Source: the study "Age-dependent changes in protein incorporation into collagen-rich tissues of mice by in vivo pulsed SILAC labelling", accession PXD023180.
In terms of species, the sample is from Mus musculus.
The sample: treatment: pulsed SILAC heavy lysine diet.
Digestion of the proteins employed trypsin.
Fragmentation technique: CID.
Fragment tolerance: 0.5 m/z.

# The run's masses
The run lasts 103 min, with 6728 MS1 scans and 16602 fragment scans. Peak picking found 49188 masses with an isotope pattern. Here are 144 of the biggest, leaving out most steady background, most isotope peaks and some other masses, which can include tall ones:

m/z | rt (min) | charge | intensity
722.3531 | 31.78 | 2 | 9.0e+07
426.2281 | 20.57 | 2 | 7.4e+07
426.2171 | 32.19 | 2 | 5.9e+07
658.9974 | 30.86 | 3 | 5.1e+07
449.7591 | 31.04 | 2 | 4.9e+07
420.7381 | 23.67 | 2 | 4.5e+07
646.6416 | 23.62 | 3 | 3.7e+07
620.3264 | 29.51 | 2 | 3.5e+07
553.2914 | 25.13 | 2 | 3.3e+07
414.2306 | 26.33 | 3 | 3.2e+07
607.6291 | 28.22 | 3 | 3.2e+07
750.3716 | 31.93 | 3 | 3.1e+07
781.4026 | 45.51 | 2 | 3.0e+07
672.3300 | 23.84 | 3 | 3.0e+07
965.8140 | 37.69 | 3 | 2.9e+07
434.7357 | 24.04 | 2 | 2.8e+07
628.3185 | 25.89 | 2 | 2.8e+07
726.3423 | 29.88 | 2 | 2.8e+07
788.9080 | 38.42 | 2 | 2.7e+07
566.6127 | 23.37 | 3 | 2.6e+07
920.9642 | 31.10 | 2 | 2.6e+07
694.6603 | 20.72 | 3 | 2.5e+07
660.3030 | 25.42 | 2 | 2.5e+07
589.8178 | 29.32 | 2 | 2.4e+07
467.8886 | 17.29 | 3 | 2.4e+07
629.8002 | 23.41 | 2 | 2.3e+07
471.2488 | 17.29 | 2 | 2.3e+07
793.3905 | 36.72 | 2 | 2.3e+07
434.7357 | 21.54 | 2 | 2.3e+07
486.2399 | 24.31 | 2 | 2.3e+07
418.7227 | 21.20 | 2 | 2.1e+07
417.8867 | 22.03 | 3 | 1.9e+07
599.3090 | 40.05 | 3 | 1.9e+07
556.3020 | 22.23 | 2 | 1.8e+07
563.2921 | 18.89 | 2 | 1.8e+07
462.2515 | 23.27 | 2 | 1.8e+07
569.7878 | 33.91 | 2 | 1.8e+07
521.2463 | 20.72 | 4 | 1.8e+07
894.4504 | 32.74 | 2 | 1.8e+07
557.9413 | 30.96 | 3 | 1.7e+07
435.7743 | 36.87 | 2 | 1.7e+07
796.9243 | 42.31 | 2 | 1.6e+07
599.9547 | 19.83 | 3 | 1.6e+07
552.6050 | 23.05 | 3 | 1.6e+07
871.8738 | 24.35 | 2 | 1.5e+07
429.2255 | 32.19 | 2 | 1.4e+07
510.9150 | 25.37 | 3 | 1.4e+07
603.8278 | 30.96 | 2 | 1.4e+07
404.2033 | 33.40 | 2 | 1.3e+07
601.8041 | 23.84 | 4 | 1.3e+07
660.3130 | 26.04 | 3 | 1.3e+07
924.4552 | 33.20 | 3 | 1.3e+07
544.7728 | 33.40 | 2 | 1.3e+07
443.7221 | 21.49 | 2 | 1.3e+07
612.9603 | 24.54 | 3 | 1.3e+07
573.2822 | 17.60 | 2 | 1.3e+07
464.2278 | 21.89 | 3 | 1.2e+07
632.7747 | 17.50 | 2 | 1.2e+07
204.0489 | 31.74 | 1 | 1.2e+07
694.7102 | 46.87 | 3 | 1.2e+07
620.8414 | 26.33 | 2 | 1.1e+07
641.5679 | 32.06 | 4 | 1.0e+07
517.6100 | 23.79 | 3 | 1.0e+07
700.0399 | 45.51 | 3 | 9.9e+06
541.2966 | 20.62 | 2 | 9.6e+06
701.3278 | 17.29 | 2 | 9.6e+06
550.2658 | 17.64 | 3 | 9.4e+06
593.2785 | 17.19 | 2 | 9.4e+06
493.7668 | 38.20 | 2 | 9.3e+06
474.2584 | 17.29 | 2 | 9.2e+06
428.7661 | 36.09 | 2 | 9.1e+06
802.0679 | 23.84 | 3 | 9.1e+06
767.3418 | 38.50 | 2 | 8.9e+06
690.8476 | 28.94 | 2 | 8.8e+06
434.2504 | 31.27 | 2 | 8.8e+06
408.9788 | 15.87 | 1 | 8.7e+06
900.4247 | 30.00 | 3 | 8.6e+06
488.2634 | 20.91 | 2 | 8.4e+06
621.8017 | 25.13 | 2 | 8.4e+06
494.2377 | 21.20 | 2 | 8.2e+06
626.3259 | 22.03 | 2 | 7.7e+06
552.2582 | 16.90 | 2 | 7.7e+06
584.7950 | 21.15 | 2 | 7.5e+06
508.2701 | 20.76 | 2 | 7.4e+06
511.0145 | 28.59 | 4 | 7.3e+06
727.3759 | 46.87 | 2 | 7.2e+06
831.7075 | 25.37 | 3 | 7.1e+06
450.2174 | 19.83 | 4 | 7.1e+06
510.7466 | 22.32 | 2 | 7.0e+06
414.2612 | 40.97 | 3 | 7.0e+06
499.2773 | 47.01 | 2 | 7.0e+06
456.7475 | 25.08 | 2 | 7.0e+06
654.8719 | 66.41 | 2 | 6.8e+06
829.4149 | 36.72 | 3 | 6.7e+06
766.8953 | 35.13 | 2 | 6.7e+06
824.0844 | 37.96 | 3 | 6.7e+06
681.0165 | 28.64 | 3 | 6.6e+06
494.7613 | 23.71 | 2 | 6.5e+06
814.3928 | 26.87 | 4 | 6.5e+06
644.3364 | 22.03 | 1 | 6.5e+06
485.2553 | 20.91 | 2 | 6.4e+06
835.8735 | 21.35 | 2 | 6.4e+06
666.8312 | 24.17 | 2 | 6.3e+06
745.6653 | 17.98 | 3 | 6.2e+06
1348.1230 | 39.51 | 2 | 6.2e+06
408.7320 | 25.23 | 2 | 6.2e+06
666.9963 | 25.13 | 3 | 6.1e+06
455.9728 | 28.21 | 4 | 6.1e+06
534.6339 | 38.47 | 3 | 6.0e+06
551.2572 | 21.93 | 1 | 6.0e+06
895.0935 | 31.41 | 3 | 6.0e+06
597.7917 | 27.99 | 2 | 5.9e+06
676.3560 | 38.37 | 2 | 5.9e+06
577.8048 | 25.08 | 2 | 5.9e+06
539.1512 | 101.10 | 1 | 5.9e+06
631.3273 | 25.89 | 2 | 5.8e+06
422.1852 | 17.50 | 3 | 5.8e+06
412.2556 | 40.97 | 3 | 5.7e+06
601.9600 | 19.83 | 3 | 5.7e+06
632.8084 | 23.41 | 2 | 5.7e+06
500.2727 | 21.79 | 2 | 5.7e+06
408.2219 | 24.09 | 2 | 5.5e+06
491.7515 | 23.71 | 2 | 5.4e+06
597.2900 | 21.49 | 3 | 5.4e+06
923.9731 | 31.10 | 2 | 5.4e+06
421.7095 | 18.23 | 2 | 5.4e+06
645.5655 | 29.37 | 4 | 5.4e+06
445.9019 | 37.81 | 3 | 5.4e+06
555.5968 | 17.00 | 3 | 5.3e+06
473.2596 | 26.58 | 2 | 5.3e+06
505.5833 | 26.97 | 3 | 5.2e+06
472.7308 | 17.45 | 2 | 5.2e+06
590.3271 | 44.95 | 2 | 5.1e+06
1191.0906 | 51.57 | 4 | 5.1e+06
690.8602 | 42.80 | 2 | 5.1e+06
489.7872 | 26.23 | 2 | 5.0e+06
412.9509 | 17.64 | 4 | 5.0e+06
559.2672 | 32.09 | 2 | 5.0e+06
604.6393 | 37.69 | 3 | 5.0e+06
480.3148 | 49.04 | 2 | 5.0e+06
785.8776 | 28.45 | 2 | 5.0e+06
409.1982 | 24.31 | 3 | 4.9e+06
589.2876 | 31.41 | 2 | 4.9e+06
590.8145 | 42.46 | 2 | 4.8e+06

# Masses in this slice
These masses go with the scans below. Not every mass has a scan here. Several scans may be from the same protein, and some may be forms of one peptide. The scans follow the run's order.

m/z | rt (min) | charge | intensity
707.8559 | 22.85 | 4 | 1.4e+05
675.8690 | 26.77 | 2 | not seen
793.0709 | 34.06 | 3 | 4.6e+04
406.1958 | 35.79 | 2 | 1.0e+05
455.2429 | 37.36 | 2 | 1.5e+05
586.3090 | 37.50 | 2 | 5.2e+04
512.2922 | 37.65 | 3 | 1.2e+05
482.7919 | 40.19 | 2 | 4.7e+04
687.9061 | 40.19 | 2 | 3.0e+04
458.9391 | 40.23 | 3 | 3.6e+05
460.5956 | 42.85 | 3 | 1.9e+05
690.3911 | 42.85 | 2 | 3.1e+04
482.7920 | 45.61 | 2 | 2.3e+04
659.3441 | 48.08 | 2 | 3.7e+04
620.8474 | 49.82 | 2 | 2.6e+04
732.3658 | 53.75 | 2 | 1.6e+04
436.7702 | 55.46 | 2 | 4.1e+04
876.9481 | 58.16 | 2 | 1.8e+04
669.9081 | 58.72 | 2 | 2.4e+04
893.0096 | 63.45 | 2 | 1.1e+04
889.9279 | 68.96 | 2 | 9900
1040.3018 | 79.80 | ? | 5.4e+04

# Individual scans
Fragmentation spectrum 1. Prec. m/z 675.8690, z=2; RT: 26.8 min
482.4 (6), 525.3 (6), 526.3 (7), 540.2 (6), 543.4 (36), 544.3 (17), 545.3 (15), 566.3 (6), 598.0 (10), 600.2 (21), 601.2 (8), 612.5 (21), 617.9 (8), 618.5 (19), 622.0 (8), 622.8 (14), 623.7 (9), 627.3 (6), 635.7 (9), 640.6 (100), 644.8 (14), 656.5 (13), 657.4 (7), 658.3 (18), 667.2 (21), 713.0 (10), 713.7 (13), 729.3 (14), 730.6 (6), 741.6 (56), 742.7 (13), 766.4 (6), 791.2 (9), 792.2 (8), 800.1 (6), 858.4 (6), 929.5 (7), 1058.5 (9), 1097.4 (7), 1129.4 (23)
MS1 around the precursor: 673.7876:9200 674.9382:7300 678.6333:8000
Call: SK(+6.02)AEAEALYQTK(+6.02) [99%]
Marked peaks: 658.3 y5+, 729.3 y6+, 858.4 y7+, 929.5 y8+, 1058.5 y9+, 1129.4 y10+, 1097.4 b10+

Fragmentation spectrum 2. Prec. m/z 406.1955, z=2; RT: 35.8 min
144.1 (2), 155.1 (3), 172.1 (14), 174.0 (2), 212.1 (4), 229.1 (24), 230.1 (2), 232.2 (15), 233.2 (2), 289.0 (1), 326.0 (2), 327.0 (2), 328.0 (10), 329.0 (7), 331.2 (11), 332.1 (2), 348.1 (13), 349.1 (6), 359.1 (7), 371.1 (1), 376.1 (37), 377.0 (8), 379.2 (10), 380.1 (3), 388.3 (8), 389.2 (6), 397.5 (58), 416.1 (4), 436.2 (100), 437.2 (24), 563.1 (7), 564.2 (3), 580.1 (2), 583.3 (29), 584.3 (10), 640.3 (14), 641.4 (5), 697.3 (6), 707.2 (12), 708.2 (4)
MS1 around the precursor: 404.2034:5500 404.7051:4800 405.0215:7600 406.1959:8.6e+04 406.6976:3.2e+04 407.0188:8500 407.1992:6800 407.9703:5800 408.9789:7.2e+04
Call: NGGFGFGR [99%]
Marked peaks: 232.2 y2+, 379.2 y3+, 436.2 y4+, 583.3 y5+, 640.3 y6+, 697.3 y7+, 172.1 b2+, 229.1 b3+, 376.1 b4+, 155.1 b2-NH3+, 212.1 b3-NH3+, 359.1 b4-NH3+, 416.1 b5-NH3+, 563.1 b6-NH3+, 397.5 precursor-H2O++, 377.0 b4+ 13C, 380.1 y3+ 13C, 437.2 y4+ 13C, 564.2 b6-NH3+ 13C, 584.3 y5+ 13C, 641.4 y6+ 13C

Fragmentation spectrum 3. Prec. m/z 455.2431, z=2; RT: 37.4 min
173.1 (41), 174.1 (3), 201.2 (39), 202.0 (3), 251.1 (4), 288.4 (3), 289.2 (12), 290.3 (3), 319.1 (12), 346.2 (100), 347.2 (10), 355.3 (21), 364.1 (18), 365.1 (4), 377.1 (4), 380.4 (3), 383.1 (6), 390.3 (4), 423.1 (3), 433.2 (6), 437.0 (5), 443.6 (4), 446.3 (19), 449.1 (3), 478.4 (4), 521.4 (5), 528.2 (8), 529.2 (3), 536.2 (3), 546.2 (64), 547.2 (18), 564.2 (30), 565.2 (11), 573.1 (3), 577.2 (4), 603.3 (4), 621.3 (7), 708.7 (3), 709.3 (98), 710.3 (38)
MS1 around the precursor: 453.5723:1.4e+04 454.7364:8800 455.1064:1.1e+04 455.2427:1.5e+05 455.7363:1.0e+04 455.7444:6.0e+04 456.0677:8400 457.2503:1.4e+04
Call: SLYSLGGGR [99%]
Marked peaks: 289.2 y3+, 346.2 y4+, 546.2 y6+, 709.3 y7+, 355.3 y7++, 201.2 b2+, 364.1 b3+, 564.2 b5+, 621.3 b6+, 528.2 y6-H2O+, 433.2 b4-H2O+, 603.3 b6-H2O+, 173.1 a2+, 423.1 a4+, 446.3 precursor-H2O++, 365.1 b3+ 13C, 547.2 y6+ 13C, 565.2 b5+ 13C, 710.3 y7+ 13C

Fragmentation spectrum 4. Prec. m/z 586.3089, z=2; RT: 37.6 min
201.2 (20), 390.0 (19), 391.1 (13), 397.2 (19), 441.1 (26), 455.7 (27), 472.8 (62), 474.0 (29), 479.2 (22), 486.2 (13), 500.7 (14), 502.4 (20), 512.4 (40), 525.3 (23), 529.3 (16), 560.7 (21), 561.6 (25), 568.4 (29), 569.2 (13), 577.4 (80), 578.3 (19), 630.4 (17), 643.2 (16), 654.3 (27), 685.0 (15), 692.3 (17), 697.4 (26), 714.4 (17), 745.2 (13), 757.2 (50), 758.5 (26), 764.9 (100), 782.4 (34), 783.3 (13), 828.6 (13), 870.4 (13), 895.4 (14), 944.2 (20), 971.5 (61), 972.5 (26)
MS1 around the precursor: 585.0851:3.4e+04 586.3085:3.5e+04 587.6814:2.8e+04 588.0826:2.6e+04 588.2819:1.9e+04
Call: SITLNMASGSGK(+6.02) [99%]
Marked peaks: 441.1 y5+, 512.4 y6+, 643.2 y7+, 757.2 y8+, 870.4 y9+, 971.5 y10+, 486.2 y10++, 201.2 b2+, 529.3 b5+, 397.2 b4-H2O+, 714.4 b7-NH3+, 577.4 precursor-H2O++, 972.5 y10+ 13C

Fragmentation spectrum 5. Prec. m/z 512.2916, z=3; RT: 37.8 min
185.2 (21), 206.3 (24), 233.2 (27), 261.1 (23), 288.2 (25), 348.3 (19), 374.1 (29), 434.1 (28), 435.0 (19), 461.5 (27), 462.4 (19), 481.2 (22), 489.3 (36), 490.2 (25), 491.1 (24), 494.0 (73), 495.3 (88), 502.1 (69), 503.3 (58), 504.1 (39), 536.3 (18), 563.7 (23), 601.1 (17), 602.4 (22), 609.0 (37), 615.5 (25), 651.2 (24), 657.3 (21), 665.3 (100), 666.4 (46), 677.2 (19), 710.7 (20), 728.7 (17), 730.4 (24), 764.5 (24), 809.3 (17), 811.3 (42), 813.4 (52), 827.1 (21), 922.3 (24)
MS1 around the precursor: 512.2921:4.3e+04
Call: AK(+6.02)LDELEGALHQAK(+6.02) [99%]
Marked peaks: 489.3 y4+, 602.4 y5+, 730.4 y7+, 609.0 y11++, 665.3 y12++, 434.1 b4+, 206.3 b2+ or y2-H2O+

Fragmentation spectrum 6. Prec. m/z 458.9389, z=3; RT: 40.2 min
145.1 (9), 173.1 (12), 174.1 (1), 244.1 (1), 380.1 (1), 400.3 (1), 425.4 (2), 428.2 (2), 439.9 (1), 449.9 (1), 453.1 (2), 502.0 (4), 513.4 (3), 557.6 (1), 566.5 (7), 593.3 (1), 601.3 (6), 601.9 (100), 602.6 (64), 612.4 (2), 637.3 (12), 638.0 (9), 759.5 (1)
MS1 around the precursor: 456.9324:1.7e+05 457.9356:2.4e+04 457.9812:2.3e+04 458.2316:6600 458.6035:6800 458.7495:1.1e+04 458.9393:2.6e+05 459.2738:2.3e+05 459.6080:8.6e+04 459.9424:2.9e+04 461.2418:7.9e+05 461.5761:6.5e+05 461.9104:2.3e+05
Call: TAAENEFVLLK(+6.02)K(+6.02) [99%]
Marked peaks: 400.3 y3+, 513.4 y4+, 612.4 y5+, 759.5 y6+, 502.0 y8++, 566.5 y9++, 601.9 y10++, 637.3 y11++, 173.1 b2+, 244.1 b3+, 145.1 a2+, 453.1 precursor-H2O+++

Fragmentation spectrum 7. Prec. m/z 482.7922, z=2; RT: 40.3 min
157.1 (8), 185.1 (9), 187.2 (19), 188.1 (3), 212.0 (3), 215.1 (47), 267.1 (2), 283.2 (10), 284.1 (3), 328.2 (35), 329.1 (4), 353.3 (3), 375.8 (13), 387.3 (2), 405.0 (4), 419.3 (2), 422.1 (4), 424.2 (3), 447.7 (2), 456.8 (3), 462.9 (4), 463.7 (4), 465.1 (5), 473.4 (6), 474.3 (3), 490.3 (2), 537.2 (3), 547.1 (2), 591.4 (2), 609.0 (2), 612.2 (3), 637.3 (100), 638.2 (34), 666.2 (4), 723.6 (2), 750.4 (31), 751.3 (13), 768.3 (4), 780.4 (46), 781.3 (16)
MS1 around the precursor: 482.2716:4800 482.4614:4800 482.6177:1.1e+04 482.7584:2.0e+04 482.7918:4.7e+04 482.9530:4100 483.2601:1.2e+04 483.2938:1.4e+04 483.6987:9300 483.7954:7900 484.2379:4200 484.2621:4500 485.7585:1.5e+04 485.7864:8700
Call: AIGGELASIK(+6.02) [90%]
Marked peaks: 424.2 y4+, 537.2 y5+, 666.2 y6+, 780.4 y8+, 185.1 b2+, 612.2 b7+, 157.1 a2+, 781.3 y8+ 13C

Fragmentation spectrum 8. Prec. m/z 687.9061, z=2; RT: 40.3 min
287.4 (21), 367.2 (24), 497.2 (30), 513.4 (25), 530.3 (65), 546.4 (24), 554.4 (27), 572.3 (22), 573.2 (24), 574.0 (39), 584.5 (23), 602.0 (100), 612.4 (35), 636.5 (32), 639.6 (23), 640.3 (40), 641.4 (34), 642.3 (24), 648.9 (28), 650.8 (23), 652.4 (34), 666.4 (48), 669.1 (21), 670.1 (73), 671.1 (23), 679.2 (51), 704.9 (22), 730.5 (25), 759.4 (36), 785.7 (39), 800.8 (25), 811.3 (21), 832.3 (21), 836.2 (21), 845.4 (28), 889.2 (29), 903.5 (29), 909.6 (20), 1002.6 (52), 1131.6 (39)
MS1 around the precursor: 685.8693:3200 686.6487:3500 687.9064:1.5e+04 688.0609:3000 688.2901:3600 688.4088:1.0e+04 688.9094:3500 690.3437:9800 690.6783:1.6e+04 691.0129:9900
The same neutral mass as scan 6, at another charge and at about the same time. Shared peaks include scan 6's y4+, y5+, y6+ and y10++.
Call: TAAENEFVLLK(+6.02)K(+6.02) [99%]
Marked peaks: 513.4 y4+, 612.4 y5+, 759.4 y6+, 1002.6 y8+, 1131.6 y9+, 602.0 y10++, 845.4 b8-NH3+, 679.2 precursor-H2O++

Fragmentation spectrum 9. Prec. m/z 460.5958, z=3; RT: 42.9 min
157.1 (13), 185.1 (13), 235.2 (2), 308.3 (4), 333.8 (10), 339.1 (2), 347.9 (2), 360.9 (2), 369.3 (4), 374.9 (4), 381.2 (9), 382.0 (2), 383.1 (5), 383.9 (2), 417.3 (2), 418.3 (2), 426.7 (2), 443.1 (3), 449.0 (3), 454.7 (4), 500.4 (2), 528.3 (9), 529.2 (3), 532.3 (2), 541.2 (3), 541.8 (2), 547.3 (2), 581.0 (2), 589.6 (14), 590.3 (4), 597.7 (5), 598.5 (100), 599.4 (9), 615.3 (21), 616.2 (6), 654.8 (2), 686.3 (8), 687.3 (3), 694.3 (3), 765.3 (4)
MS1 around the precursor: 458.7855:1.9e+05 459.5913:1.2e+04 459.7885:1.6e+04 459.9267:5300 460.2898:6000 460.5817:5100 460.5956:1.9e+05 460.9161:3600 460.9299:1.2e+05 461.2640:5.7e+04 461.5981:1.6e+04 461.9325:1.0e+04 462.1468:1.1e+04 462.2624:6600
Call: ALNNK(+6.02)FASFIDK(+6.02) [99%]
Marked peaks: 381.2 y3+, 528.3 y4+, 615.3 y5+, 686.3 y6+, 417.3 y7++, 541.2 y9++, 598.5 y10++, 654.8 y11++, 185.1 b2+, 547.3 b5+, 694.3 b6+, 347.9 b6++, 765.3 b7+, 383.1 b7++, 426.7 b8++, 589.6 y10-H2O++, 157.1 a2+, 382.0 y3+ 13C, 616.2 y5+ 13C, 687.3 y6+ 13C

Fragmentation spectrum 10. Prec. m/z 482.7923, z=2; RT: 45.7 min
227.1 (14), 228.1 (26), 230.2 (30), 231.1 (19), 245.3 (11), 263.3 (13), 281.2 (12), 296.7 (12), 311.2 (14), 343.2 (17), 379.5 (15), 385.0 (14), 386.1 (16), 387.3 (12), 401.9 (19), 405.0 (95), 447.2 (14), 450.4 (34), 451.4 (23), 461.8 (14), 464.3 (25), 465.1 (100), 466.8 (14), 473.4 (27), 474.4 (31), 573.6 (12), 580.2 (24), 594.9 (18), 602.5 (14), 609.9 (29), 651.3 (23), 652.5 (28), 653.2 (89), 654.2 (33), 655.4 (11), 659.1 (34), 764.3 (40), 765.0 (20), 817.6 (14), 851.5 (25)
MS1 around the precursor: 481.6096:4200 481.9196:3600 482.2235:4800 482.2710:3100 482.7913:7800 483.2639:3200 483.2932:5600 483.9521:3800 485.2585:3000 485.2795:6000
Call: ISLADIAQK(+6.02) [99%]
Marked peaks: 281.2 y2+, 465.1 y4+, 580.2 y5+, 651.3 y6+, 764.3 y7+, 851.5 y8+, 385.0 b4+

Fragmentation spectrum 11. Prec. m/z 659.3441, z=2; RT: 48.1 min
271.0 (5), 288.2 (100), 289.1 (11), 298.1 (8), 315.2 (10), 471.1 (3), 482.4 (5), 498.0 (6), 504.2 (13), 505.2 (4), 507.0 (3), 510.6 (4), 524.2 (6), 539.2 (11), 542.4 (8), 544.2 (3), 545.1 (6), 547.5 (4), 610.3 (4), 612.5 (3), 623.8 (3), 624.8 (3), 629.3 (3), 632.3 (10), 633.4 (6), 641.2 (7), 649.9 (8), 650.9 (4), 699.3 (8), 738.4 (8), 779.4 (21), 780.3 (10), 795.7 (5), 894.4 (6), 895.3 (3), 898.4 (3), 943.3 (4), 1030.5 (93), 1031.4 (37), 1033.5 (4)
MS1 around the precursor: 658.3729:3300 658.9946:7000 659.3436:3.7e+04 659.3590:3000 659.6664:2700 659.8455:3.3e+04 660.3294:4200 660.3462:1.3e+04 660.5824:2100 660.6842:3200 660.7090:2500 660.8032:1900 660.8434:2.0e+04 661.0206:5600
Call: SSSR(+6.02)NIGSSGPEK(+6.02) [65%]
Marked peaks: 610.3 y6+, 894.4 y9+, 895.3 y9+ 13C

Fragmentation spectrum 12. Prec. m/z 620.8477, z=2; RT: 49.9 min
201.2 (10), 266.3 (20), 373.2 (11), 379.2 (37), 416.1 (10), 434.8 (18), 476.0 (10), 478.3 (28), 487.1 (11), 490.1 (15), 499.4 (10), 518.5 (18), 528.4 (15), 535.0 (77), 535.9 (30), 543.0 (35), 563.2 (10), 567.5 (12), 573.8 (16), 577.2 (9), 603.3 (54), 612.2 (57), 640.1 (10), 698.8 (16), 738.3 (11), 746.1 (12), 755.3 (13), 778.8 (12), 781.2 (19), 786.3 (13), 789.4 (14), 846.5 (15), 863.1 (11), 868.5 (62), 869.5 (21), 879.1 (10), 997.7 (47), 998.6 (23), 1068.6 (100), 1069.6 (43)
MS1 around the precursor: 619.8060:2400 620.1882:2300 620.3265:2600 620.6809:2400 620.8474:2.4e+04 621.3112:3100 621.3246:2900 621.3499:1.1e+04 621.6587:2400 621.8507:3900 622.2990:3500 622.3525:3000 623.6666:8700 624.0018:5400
Against scan 6, the neutral mass is about 134.11 Da lighter. Moved by the same mass, divided by the ion's charge: scan 6's y3+ to 266.3 (y2+ here), y4+ to 379.2 (y3+ here), y5+ to 478.3 (y4+ here), y8++ to 434.8 (y7++ here), y9++ to 499.4 (y8++ here).
Call: TAAENEFVLLK(+6.02) [99%]
Marked peaks: 266.3 y2+, 379.2 y3+, 478.3 y4+, 868.5 y7+, 434.8 y7++, 997.7 y8+, 499.4 y8++, 1068.6 y9+, 535.0 y9++, 373.2 b4+, 487.1 b5+, 612.2 precursor-H2O++, 869.5 y7+ 13C, 998.6 y8+ 13C, 1069.6 y9+ 13C

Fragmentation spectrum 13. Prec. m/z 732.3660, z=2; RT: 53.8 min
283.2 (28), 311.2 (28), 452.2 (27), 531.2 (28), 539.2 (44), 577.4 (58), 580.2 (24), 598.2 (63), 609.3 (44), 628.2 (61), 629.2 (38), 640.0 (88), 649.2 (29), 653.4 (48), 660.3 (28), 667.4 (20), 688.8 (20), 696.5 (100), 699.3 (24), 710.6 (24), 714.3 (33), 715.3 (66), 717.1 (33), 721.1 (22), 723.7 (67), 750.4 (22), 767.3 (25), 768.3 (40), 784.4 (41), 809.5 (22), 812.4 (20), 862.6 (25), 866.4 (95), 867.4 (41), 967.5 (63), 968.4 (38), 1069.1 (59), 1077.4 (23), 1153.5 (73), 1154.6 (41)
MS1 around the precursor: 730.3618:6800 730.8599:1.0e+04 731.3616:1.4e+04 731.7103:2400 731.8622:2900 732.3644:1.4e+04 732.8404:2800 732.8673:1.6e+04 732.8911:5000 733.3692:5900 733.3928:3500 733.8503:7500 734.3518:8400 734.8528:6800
Call: YFWTGLSDVQNK(+6.02) [99%]
Marked peaks: 609.3 y5+, 696.5 y6+, 809.5 y7+, 866.4 y8+, 967.5 y9+, 1153.5 y10+, 577.4 y10++, 311.2 b2+, 598.2 b4+, 768.3 b6+, 580.2 b4-H2O+, 750.4 b6-H2O+, 283.2 a2+, 723.7 precursor-H2O++, 867.4 y8+ 13C, 968.4 y9+ 13C, 1154.6 y10+ 13C

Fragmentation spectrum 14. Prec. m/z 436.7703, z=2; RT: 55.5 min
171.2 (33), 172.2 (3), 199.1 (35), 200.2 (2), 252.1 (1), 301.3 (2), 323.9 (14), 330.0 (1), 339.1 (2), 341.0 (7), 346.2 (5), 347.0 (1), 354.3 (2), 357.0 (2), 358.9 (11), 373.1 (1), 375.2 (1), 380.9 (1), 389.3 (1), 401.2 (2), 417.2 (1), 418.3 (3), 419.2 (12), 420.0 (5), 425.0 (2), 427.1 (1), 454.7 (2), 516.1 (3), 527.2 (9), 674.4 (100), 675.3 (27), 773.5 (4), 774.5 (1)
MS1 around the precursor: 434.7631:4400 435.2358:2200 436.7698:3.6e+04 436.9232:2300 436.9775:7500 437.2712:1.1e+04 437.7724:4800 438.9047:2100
Call: VVFGLFGK(+6.02) [98%]
Marked peaks: 357.0 y3+, 527.2 y5+, 674.4 y6+, 773.5 y7+, 199.1 b2+, 346.2 b3+, 516.1 b5+, 339.1 y3-H2O+, 171.2 a2+, 675.3 y6+ 13C, 774.5 y7+ 13C

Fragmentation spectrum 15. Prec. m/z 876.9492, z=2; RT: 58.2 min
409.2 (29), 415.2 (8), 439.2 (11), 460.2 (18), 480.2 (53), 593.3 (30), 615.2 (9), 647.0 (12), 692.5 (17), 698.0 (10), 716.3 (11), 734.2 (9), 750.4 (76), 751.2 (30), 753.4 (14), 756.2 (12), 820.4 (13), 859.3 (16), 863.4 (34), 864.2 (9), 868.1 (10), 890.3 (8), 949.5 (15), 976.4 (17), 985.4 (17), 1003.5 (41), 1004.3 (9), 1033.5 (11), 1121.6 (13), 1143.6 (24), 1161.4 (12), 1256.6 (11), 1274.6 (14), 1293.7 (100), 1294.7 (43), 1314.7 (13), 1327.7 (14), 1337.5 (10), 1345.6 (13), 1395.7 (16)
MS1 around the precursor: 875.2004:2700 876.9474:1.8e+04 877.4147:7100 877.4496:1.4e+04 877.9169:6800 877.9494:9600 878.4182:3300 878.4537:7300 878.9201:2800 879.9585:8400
Call: MVQTPYGIIPDVYEK [99%]
Marked peaks: 439.2 y3+, 750.4 y6+, 863.4 y7+, 1033.5 y9+, 1293.7 y11+, 698.0 y12++, 460.2 b4+, 890.3 b8+, 1003.5 b9+, 1314.7 b12+, 985.4 b9-H2O+, 868.1 precursor-H2O++, 751.2 y6+ 13C, 864.2 y7+ 13C, 1294.7 y11+ 13C

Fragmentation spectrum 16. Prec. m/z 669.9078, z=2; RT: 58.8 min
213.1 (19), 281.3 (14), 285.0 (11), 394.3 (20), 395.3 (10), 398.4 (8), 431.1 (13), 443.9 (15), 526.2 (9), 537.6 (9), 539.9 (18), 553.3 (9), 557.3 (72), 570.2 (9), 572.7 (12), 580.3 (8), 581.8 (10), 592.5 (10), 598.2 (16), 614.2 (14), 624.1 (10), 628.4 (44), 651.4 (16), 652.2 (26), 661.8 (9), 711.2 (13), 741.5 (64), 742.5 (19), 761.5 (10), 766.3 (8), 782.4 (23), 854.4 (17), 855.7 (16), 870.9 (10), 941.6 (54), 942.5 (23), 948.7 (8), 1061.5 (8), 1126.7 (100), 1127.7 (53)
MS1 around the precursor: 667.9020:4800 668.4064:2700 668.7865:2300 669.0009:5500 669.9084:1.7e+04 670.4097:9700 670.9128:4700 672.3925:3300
Call: LVGQSIIAYLQK(+6.02) [99%]
Marked peaks: 281.3 y2+, 394.3 y3+, 557.3 y4+, 628.4 y5+, 741.5 y6+, 854.4 y7+, 941.6 y8+, 1126.7 y10+, 213.1 b2+, 398.4 b4+, 782.4 b8+, 580.3 b6-H2O+, 742.5 y6+ 13C, 942.5 y8+ 13C, 1127.7 y10+ 13C

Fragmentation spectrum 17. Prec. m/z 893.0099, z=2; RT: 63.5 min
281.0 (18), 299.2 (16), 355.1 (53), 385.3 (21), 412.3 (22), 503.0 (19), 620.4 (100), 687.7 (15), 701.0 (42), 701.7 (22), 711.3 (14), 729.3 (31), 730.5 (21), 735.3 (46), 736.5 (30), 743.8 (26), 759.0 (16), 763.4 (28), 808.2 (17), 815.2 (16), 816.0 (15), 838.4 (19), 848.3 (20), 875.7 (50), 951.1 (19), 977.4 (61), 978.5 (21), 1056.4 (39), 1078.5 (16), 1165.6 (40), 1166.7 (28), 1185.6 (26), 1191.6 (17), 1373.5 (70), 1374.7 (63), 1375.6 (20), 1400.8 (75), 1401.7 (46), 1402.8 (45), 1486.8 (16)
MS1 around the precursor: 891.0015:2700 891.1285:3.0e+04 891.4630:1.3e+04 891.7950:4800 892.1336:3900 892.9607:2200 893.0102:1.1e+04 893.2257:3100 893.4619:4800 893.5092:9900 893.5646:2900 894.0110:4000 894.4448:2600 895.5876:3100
Call: SLLAPLNVELDPEIQK(+6.02) [90%]
Marked peaks: 281.0 y2+, 620.4 y5+, 735.3 y6+, 848.3 y7+, 977.4 y8+, 1400.8 y12+, 701.0 y12++, 385.3 b4+, 1165.6 b11+, 1486.8 b14-H2O+, 978.5 y8+ 13C, 1166.7 b11+ 13C, 1401.7 y12+ 13C

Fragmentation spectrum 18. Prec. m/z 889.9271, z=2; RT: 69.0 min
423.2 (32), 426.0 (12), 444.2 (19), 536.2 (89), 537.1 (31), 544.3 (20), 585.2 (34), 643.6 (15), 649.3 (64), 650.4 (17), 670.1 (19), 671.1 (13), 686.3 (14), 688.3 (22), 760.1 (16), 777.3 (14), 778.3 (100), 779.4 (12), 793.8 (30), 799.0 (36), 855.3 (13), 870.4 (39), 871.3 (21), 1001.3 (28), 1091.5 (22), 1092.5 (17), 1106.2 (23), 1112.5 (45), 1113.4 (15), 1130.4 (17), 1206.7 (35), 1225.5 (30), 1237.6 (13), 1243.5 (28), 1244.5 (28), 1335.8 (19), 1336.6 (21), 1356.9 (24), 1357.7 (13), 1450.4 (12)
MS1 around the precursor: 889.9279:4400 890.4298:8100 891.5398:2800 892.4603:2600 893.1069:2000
Call: no confident match

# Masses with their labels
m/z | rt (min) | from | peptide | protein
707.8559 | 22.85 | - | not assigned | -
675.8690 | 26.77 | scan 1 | SK(+6.02)AEAEALYQTK(+6.02) | Krt71 (or a close relative)
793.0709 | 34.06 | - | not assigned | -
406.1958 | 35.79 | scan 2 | NGGFGFGR | Krt71 (or a close relative)
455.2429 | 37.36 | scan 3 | SLYSLGGGR | Krt71 (or a close relative)
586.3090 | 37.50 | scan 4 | SITLNMASGSGK(+6.02) | Krt71 (or a close relative)
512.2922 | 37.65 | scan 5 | AK(+6.02)LDELEGALHQAK(+6.02) | Krt71 (or a close relative)
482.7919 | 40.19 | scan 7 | AIGGELASIK(+6.02) | Mrc1
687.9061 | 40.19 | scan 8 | TAAENEFVLLK(+6.02)K(+6.02) | Krt71 (or a close relative)
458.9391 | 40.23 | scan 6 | TAAENEFVLLK(+6.02)K(+6.02) | Krt71 (or a close relative)
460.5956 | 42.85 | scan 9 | ALNNK(+6.02)FASFIDK(+6.02) | Krt71 (or a close relative)
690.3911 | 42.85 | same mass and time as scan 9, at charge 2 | ALNNK(+6.02)FASFIDK(+6.02) | Krt71 (or a close relative)
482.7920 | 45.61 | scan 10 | ISLADIAQK(+6.02) | Psmd3
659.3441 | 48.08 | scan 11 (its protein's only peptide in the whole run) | SSSR(+6.02)NIGSSGPEK(+6.02) (uncertain) | Cramp1, if the peptide is right (rests on one peptide)
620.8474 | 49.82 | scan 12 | TAAENEFVLLK(+6.02) | Krt71 (or a close relative)
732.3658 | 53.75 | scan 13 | YFWTGLSDVQNK(+6.02) | Mrc1
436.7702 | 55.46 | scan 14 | VVFGLFGK(+6.02) | Ppib
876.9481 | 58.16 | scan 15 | MVQTPYGIIPDVYEK | Dusp14
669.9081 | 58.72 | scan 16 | LVGQSIIAYLQK(+6.02) | Copa
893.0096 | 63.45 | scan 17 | SLLAPLNVELDPEIQK(+6.02) | Krt71 (or a close relative)
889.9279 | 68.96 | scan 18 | not assigned | -
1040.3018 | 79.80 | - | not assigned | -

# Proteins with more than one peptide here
- Scans 1, 2, 3, 4, 5, 6, 8, 9, 12 and 17: 9 peptides of Keratin, type II cytoskeletal 71 (Krt71, Q9R0H5). These scans cover residues 46-74, 111-126, 137-148, 229-240, 316-327 and 393-406 of its 524 residues. 5 of the peptides could also come from a close relative.
- Scans 7 and 13: 2 peptides of Macrophage mannose receptor 1 (Mrc1, Q61830). These scans cover residues 562-573 and 682-691 of its 1456 residues.